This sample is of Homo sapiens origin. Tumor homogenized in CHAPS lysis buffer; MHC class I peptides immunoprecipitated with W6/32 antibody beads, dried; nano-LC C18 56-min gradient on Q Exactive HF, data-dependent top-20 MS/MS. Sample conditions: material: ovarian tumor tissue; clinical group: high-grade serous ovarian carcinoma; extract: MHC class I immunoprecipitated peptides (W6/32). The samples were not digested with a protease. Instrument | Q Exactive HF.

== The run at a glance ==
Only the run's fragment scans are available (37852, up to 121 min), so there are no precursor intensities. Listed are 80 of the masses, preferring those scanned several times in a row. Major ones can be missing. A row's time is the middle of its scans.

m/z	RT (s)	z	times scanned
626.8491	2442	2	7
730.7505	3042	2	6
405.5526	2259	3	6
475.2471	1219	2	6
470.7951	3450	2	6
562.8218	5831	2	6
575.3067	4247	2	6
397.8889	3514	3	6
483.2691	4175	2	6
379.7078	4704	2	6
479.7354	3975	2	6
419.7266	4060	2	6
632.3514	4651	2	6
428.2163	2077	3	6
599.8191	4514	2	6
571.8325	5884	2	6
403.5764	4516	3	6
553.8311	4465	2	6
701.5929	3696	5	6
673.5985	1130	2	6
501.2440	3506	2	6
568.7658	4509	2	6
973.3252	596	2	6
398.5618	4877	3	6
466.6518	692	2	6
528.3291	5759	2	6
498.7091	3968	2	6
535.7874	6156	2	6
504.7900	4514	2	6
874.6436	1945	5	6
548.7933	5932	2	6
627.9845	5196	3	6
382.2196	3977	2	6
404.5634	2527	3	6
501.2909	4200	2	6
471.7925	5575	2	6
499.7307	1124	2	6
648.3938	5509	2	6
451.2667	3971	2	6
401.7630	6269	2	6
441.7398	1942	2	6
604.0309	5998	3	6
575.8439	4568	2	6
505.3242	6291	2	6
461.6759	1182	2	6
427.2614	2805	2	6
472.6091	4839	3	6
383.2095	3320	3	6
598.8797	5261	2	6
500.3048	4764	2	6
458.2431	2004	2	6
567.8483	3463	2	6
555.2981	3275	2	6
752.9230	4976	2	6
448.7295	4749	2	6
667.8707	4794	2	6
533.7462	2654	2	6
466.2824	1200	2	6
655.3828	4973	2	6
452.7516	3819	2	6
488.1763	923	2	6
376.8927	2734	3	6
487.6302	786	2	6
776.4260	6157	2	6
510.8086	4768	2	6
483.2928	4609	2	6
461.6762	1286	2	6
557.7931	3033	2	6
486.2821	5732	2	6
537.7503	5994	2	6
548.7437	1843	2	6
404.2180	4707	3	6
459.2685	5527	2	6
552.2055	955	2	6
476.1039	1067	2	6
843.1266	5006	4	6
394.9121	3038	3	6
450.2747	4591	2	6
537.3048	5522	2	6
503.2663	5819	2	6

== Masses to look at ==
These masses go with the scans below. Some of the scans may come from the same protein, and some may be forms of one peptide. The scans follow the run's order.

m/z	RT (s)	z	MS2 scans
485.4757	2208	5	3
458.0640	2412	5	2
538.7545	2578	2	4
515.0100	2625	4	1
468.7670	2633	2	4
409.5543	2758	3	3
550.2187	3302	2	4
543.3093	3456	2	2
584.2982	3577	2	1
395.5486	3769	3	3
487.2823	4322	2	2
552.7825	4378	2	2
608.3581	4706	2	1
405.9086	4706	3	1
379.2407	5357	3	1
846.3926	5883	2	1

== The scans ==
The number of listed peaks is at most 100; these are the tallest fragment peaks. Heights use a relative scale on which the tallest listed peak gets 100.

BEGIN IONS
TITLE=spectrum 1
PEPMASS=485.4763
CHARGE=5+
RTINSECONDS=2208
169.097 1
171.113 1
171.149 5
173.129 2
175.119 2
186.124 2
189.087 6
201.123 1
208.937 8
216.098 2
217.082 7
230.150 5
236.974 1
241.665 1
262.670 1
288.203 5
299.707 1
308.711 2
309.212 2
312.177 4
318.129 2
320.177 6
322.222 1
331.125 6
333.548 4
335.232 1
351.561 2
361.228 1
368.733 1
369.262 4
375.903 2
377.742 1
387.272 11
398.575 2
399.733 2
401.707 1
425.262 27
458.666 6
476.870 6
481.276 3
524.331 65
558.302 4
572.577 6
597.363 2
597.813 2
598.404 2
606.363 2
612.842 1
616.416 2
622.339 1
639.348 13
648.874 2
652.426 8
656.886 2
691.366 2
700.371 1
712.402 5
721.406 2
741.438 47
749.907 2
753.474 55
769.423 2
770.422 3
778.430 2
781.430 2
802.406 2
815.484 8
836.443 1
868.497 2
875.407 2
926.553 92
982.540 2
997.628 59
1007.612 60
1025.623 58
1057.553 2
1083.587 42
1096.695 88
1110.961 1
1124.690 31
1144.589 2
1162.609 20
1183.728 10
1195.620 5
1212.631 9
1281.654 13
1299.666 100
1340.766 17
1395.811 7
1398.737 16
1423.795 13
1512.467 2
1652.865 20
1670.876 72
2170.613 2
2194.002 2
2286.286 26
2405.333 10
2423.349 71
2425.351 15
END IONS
Marked peaks: 186.124 = int(GK), 189.087 = int(SE-CO), 216.098 = int(TN), 217.082 = int(SE), 230.150 = int(TK), 262.670 = y4^2+, 312.177 = y2, 318.129 = int(SET), 331.125 = int(TND), 369.262 = int(RIV), 399.733 = b7^2+, 425.262 = y3, 481.276 = b13^3+, 524.331 = y4, 597.363 = b11-H2O^2+, 597.813 = y10-H2O^2+, 606.363 = b11^2+, 652.426 = y5, 712.402 = b13-H2O^2+, 721.406 = b13^2+, 741.438 = b6, 753.474 = y6, 769.423 = b14-H2O^2+, 778.430 = b14^2+, 781.430 = b7-NH3, 868.497 = y7, 926.553 = b8, 982.540 = y8, 997.628 = a9, 1007.612 = b9-H2O, 1025.623 = b9, 1083.587 = y9, 1096.695 = a10, 1124.690 = b10, 1212.631 = y10, 1281.654 = y11-H2O, 1299.666 = y11, 1340.766 = b12, 1398.737 = y12, 1423.795 = b13-H2O, 1652.865 = b15-H2O, 1670.876 = b15, 2423.349 = prec
ID: TRRIVDGKVVSETNDTKVLRH (confidence 99%)

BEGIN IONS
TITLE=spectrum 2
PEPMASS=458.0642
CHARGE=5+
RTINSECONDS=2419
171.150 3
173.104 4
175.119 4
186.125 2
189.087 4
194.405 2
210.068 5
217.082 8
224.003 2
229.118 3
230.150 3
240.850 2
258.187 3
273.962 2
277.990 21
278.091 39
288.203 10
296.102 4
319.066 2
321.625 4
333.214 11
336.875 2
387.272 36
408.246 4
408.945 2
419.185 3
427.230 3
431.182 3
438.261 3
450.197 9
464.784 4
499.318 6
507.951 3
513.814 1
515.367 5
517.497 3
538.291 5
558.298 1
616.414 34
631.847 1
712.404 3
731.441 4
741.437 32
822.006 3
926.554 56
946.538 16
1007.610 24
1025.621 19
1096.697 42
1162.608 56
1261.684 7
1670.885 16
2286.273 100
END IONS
Against scan 1, the neutral mass is about 137.06 Da lighter. Recurring here: scan 1's b6, b8, b9 and b15. Shifted by that mass: scan 1's y2 to 175.119 (y1 here), y3 to 288.203 (y2 here), y4 to 387.272 (y3 here), y5 to 515.367 (y4 here), y6 to 616.414 (y5 here).
Marked peaks: 175.119 = y1, 186.125 = int(GK), 189.087 = int(SE-CO), 217.082 = int(SE), 230.150 = int(TK), 258.187 = y4^2+, 288.203 = y2, 387.272 = y3, 515.367 = y4, 538.291 = y9^2+, 616.414 = y5, 712.404 = b13-H2O^2+, 731.441 = y6, 741.437 = b6, 926.554 = b8, 946.538 = y8, 1007.610 = b9-H2O, 1025.621 = b9, 1162.608 = y10, 1261.684 = y11, 1670.885 = b15
ID: TRRIVDGKVVSETNDTKVLR (confidence 99%)

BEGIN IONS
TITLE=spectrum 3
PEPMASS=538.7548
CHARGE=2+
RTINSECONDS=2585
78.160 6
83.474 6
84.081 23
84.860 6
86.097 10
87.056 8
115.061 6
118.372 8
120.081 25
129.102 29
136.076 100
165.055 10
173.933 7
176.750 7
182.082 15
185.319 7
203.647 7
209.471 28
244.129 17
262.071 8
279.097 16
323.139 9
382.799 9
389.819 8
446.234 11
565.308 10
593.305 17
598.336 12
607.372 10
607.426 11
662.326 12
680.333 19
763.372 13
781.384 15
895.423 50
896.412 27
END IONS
Marked peaks: 87.056 = Imm-N, 120.081 = Imm-F, 136.076 = Imm-Y, 182.082 = y1, 279.097 = y2-NH3, 446.234 = b4, 565.308 = a5, 593.305 = b5, 662.326 = b6-H2O, 680.333 = b6, 763.372 = b7-H2O, 781.384 = b7, 895.423 = b8
ID: TRSTFSTNY (confidence 99%)

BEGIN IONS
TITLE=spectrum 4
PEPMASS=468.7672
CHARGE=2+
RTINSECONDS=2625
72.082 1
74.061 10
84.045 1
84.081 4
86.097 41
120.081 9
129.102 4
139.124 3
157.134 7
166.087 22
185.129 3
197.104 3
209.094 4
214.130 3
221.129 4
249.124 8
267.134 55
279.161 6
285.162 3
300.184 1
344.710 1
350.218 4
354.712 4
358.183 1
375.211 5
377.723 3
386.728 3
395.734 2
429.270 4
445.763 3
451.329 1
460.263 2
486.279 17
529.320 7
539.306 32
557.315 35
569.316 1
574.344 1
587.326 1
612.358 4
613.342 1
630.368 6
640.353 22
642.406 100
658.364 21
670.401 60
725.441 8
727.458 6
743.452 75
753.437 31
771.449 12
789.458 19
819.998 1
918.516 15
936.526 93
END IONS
Marked peaks: 74.061 = Imm-T, 84.081 = Imm-K-NH3, 86.097 = Imm-L/I, 120.081 = Imm-F, 157.134 = int(AI-CO), 166.087 = y1, 185.129 = int(AI), 197.104 = b2-NH3, 214.130 = b2, 249.124 = y2-H2O, 267.134 = y2, 279.161 = b6^2+, 358.183 = b4, 486.279 = b5, 529.320 = a6, 539.306 = b6-H2O, 557.315 = b6, 642.406 = a7, 670.401 = b7, 743.452 = a8, 753.437 = b8-H2O, 771.449 = b8, 936.526 = prec
ID: GRSGKAITF (confidence 99%)

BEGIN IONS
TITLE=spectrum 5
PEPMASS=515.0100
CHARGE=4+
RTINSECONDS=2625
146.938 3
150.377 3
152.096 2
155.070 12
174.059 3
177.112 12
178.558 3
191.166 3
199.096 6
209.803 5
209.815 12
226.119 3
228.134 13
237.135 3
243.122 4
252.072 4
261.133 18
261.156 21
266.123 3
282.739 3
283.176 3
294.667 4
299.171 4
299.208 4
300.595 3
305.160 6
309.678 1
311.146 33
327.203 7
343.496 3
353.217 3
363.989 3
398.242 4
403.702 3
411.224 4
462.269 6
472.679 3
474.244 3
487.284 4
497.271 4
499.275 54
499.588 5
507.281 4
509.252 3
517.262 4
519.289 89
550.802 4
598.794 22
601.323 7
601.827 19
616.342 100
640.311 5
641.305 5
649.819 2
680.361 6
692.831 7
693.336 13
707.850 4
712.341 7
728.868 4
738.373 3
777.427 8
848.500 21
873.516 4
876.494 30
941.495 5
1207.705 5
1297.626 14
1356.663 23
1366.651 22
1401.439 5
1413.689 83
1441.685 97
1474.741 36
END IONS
Marked peaks: no ion series assigned
ID: unassigned

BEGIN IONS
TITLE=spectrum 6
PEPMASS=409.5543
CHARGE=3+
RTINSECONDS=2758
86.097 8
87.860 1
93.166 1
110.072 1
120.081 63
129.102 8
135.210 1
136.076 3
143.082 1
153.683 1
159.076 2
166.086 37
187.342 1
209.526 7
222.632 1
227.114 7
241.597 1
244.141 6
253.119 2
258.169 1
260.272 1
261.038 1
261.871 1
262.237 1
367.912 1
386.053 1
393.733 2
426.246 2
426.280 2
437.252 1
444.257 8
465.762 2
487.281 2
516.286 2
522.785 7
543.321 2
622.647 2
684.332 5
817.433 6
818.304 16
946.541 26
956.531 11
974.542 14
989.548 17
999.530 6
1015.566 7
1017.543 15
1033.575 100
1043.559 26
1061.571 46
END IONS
Marked peaks: 86.097 = Imm-L/I, 120.081 = Imm-F, 166.086 = y1, 222.632 = b4^2+, 227.114 = b2-NH3, 244.141 = b2, 253.119 = y2, 393.733 = b7^2+, 426.246 = b4-H2O, 437.252 = b8^2+, 444.257 = b4, 543.321 = b5, 684.332 = y6, 946.541 = a9, 956.531 = b9-H2O, 974.542 = b9, 1033.575 = a10, 1043.559 = b10-H2O, 1061.571 = b10
ID: SRISVSRSTSF (confidence 99%)

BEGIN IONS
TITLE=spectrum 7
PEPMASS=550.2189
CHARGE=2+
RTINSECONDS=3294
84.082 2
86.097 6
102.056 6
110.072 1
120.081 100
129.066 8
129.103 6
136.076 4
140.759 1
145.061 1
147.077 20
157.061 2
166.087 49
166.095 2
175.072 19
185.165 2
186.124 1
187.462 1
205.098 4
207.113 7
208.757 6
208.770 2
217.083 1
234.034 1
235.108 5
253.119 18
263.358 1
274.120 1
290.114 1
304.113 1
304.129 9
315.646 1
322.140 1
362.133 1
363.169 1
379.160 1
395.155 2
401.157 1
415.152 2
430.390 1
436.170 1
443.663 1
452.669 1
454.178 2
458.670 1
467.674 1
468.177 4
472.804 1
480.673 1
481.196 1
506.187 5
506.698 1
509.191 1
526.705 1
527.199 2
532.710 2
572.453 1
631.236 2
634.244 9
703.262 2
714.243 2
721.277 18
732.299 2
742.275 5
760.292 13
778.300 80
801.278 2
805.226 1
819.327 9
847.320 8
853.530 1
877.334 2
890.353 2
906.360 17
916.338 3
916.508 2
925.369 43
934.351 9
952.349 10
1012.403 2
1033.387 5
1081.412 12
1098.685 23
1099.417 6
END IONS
Marked peaks: 102.056 = Imm-E, 110.072 = Imm-H, 120.081 = Imm-F, 166.087 = y1, 207.113 = a2, 217.083 = int(SE), 235.108 = b2, 253.119 = y2, 304.129 = b3-H2O, 322.140 = b3, 458.670 = b9-H2O^2+, 506.698 = y9^2+, 732.299 = b7, 760.292 = y7-H2O, 778.300 = y7, 819.327 = a8, 847.320 = b8, 906.360 = a9, 916.338 = b9-H2O, 934.351 = b9, 1012.403 = y9
ID: SFSHSEGDSF (confidence 99%)

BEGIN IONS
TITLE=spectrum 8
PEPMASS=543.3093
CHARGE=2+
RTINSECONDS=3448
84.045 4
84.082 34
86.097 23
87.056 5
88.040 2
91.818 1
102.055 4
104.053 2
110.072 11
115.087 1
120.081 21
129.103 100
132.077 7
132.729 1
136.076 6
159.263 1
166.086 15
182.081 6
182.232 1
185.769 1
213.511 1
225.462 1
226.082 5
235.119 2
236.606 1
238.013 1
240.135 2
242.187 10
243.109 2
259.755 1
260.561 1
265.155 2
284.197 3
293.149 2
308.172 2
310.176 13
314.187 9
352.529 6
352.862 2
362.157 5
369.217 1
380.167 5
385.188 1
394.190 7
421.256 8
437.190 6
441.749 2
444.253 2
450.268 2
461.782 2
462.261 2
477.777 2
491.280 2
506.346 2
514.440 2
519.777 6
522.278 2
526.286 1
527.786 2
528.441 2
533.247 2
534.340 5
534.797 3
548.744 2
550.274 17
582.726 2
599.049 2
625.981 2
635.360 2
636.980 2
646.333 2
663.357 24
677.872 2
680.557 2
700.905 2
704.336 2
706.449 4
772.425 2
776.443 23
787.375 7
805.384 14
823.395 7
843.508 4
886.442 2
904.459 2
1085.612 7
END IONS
Marked peaks: 84.045 = Imm-Q-NH3, 84.082 = Imm-K-NH3, 86.097 = Imm-L/I, 87.056 = a1, 110.072 = Imm-H, 136.076 = Imm-Y, 182.081 = y1, 226.082 = b2-NH3, 243.109 = b2, 284.197 = int(GII), 293.149 = y2-NH3, 308.172 = int(HGI), 310.176 = y2, 362.157 = b3-H2O, 380.167 = b3, 421.256 = int(HGII), 437.190 = b4, 477.777 = y8-NH3^2+, 522.278 = a5, 533.247 = b5-NH3, 534.797 = prec-NH3^2+, 550.274 = b5, 635.360 = a6, 646.333 = b6-NH3, 663.357 = b6, 706.449 = y6, 776.443 = b7, 843.508 = y7, 1085.612 = prec
ID: NQHGIILKY (confidence 99%)

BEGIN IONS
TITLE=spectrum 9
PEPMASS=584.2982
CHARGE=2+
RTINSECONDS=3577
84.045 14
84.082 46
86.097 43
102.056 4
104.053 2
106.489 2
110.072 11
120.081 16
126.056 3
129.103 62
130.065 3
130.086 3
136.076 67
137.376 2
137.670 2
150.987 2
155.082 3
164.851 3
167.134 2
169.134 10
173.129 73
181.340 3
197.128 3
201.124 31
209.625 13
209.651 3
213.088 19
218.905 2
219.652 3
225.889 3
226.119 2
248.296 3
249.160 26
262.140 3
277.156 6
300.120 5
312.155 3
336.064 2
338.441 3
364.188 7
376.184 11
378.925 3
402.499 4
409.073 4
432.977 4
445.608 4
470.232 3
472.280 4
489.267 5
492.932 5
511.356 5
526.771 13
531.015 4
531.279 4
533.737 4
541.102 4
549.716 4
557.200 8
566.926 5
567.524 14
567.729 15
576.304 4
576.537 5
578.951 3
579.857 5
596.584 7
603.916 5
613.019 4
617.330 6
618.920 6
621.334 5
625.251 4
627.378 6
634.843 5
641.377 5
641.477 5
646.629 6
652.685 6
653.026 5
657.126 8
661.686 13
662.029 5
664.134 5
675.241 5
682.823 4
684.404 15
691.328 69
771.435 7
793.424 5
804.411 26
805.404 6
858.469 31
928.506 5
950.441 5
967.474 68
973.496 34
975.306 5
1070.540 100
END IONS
Marked peaks: 84.082 = Imm-K-NH3, 86.097 = Imm-L/I, 129.103 = y1-H2O, 130.086 = y1-NH3, 136.076 = Imm-Y, 173.129 = a2, 201.124 = b2, 262.140 = y2, 364.188 = b3, 376.184 = y3, 489.267 = y4, 691.328 = y6, 804.411 = y7, 950.441 = y8-NH3, 967.474 = y8
ID: SIYISDLNDK (confidence 99%)

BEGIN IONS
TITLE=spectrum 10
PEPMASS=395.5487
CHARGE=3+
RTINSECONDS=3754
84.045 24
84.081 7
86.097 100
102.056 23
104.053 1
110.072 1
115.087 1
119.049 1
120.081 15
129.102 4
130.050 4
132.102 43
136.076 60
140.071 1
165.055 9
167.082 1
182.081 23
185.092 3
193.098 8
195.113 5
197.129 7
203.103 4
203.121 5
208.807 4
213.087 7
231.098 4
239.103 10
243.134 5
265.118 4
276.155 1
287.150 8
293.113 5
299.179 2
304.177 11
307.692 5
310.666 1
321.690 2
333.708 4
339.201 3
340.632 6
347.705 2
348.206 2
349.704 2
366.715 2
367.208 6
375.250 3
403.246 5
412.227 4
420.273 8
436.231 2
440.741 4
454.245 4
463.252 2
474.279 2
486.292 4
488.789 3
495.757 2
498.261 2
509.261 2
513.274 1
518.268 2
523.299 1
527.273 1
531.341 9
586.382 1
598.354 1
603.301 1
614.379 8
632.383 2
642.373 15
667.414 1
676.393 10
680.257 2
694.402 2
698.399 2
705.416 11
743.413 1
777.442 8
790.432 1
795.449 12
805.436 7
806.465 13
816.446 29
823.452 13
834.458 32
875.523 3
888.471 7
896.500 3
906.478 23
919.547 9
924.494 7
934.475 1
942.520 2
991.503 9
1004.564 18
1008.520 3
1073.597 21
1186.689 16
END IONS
Marked peaks: 84.045 = Imm-E-H2O, 84.081 = Imm-K-NH3, 86.097 = Imm-L/I, 102.056 = Imm-E, 120.081 = Imm-F, 132.102 = y1, 136.076 = Imm-Y, 203.103 = int(ET-CO), 213.087 = int(ET-H2O), 231.098 = int(ET), 243.134 = y2-H2O, 265.118 = int(YE-CO), 287.150 = b2-NH3, 293.113 = int(YE), 304.177 = b2, 347.705 = b5^2+, 375.250 = a3, 403.246 = b3, 412.227 = b6^2+, 518.268 = b8-H2O^2+, 527.273 = b8^2+, 531.341 = b4, 676.393 = b5-H2O, 694.402 = b5, 795.449 = a6, 805.436 = b6-H2O, 823.452 = b6, 896.500 = a7, 906.478 = b7-H2O, 924.494 = b7
ID: FRVKYETEL (confidence 99%)

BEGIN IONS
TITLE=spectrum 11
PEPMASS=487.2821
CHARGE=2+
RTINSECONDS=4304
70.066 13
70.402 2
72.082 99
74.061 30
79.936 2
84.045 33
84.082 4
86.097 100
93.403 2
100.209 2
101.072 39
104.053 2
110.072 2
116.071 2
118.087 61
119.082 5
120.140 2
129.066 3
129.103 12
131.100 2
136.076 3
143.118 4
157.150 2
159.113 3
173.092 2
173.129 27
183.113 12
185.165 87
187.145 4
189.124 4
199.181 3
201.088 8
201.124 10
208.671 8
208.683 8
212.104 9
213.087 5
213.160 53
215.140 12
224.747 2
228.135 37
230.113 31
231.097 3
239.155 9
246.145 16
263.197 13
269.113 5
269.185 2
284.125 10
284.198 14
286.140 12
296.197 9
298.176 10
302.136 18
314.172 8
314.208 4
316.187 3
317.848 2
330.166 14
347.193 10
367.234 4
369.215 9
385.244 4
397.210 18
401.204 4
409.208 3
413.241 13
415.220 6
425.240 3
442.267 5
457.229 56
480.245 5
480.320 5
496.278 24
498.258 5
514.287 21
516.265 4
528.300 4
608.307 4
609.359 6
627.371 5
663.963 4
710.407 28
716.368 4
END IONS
Marked peaks: 72.082 = Imm-V, 74.061 = Imm-T, 84.045 = Imm-E-H2O, 86.097 = Imm-L/I, 101.072 = Imm-Q, 118.087 = y1, 173.092 = int(AE-CO), 185.165 = a2, 187.145 = int(TL-CO), 201.088 = int(AE), 212.104 = int(TQ-H2O), 213.087 = int(ET-H2O), 213.160 = b2, 215.140 = int(TL), 228.135 = y2-H2O, 230.113 = int(TQ), 231.097 = int(ET), 246.145 = y2, 284.125 = int(AET-H2O), 284.198 = b3, 298.176 = int(TLT-H2O), 302.136 = int(AET), 314.172 = int(LAE), 316.187 = int(TLT), 330.166 = y3-NH3, 347.193 = y3, 385.244 = a4, 413.241 = b4, 415.220 = int(LAET), 442.267 = y4-H2O, 496.278 = b5-H2O, 514.287 = b5, 609.359 = b6-H2O, 627.371 = b6, 710.407 = b7-H2O
ID: VLAETLTQV (confidence 99%)

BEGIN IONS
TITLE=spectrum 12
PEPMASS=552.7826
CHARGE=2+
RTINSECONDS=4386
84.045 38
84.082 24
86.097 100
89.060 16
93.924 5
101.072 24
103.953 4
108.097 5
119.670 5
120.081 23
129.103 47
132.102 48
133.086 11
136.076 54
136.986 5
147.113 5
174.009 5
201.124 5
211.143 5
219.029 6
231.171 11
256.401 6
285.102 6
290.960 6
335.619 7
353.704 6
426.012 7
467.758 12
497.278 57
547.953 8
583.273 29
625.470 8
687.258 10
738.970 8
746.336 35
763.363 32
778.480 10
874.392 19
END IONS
Marked peaks: 84.045 = Imm-E-H2O, 86.097 = Imm-L/I, 101.072 = Imm-Q, 132.102 = y1, 136.076 = Imm-Y, 211.143 = b2, 231.171 = y2, 583.273 = b5, 746.336 = b6, 874.392 = b7
ID: LPEENYQVL (confidence 90%)

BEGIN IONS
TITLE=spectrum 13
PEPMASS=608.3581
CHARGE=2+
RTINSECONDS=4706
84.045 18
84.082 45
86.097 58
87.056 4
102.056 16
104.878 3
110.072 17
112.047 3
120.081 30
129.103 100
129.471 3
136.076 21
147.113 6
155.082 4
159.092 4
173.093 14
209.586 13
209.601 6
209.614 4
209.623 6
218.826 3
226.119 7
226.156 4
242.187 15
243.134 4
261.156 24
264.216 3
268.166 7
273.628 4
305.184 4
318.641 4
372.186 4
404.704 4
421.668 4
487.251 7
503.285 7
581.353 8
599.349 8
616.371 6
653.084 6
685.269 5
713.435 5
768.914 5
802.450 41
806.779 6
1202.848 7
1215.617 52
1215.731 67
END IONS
Marked peaks: 84.045 = Imm-E-H2O, 84.082 = Imm-K-NH3, 86.097 = Imm-L/I, 87.056 = Imm-N, 102.056 = Imm-E, 129.103 = y1-H2O, 147.113 = y1, 155.082 = b2-H2O, 159.092 = Imm-W, 173.093 = b2, 261.156 = y2, 268.166 = b3-H2O, 372.186 = y3-H2O, 503.285 = y4, 599.349 = prec-H2O^2+, 616.371 = y5, 713.435 = b6, 802.450 = y6
ID: ATLKWILENK (confidence 99%)

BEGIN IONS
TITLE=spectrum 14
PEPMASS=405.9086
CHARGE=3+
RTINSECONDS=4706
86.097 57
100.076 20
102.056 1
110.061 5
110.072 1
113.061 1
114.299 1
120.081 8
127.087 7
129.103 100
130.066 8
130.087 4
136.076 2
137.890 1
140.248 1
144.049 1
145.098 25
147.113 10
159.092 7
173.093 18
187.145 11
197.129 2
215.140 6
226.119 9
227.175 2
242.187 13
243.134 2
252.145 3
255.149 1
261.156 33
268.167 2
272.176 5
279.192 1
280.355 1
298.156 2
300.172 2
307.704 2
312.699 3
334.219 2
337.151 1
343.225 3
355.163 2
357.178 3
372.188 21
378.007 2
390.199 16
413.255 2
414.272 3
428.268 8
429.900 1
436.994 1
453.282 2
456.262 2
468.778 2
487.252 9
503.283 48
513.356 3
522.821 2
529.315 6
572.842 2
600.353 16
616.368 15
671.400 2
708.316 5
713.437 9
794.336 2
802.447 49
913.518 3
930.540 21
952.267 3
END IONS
Same neutral mass as scan 13, at another charge and at about the same time. The peaks in common include that scan's b2, b6, y1, y2, y4, y5 and y6.
Marked peaks: 86.097 = Imm-L/I, 102.056 = Imm-E, 129.103 = y1-H2O, 130.087 = y1-NH3, 145.098 = a2, 147.113 = y1, 159.092 = Imm-W, 173.093 = b2, 187.145 = int(TL-CO), 197.129 = int(TL-H2O), 215.140 = int(TL), 227.175 = int(IL), 242.187 = int(LK), 243.134 = int(LE), 252.145 = y4^2+, 261.156 = y2, 268.167 = b3-H2O, 300.172 = y5-NH3^2+, 357.178 = int(LEN), 372.188 = y3-H2O, 390.199 = y3, 413.255 = int(WIL), 414.272 = b4, 428.268 = int(LKW), 503.283 = y4, 529.315 = int(TLKW), 572.842 = y9^2+, 600.353 = b5, 616.368 = y5, 713.437 = b6, 802.447 = y6, 913.518 = y7-NH3, 930.540 = y7
ID: ATLKWILENK (confidence 99%)

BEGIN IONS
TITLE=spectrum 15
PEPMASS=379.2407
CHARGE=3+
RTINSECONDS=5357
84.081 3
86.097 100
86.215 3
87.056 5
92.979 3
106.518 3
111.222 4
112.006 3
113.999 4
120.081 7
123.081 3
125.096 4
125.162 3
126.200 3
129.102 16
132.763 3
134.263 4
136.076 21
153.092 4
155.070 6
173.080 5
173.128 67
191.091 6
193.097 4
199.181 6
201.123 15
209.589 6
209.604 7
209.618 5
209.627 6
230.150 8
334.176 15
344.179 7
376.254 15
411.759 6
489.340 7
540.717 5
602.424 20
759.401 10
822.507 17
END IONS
Marked peaks: 84.081 = Imm-K-NH3, 86.097 = Imm-L/I, 129.102 = y1-H2O, 136.076 = Imm-Y, 173.128 = a2, 201.123 = b2, 230.150 = int(TK), 334.176 = int(IGY), 376.254 = y3, 411.759 = y7^2+, 489.340 = y4, 602.424 = y5, 822.507 = y7
ID: SLIGYLITKK (confidence 99%)

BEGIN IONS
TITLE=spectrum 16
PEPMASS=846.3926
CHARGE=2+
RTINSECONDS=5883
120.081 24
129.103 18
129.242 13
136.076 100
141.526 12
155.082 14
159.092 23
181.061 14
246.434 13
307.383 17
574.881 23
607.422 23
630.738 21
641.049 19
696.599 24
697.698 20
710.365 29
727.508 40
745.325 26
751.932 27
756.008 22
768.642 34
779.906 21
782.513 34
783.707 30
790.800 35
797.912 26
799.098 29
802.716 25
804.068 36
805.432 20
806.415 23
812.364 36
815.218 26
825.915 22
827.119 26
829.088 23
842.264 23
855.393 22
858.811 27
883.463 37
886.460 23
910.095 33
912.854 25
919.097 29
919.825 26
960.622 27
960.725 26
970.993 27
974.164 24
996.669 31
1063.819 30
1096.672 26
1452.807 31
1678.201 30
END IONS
Marked peaks: no ion series assigned
ID: not identified

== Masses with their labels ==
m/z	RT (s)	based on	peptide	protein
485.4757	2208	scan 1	TRRIVDGKVVSETNDTKVLRH	KRT18 (or a close relative)
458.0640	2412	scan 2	TRRIVDGKVVSETNDTKVLR	KRT18 (or a close relative)
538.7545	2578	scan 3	TRSTFSTNY	KRT18 (or a close relative)
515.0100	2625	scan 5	unknown	-
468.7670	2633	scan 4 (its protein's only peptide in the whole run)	GRSGKAITF	DDX47 (rests on one peptide)
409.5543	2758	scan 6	SRISVSRSTSF	KRT18 (or a close relative)
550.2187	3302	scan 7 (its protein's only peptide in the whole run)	SFSHSEGDSF	TSHZ2 (rests on one peptide)
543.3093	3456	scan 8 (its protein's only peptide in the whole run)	NQHGIILKY	ARL6IP1 (rests on one peptide)
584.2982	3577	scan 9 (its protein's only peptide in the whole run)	SIYISDLNDK	PEG3 (rests on one peptide)
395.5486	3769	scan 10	FRVKYETEL	KRT18 (or a close relative)
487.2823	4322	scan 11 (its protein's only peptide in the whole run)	VLAETLTQV	CREBBP (rests on one peptide)
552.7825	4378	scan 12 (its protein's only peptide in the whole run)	LPEENYQVL	ARHGAP1 (rests on one peptide)
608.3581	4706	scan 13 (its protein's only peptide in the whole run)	ATLKWILENK	GTF2I (or a close relative) (rests on one peptide)
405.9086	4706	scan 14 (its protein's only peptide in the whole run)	ATLKWILENK	GTF2I (or a close relative) (rests on one peptide)
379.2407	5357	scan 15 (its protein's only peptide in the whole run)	SLIGYLITKK	LRRK2 (rests on one peptide)
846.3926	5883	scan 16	unknown	-

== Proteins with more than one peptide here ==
- Scans 1, 2, 3, 6 and 10: 5 peptides of Keratin, type I cytoskeletal 18 (KRT18, P05783). These scans cover residues 5-13, 44-54, 164-172 and 410-430 of its 430 residues.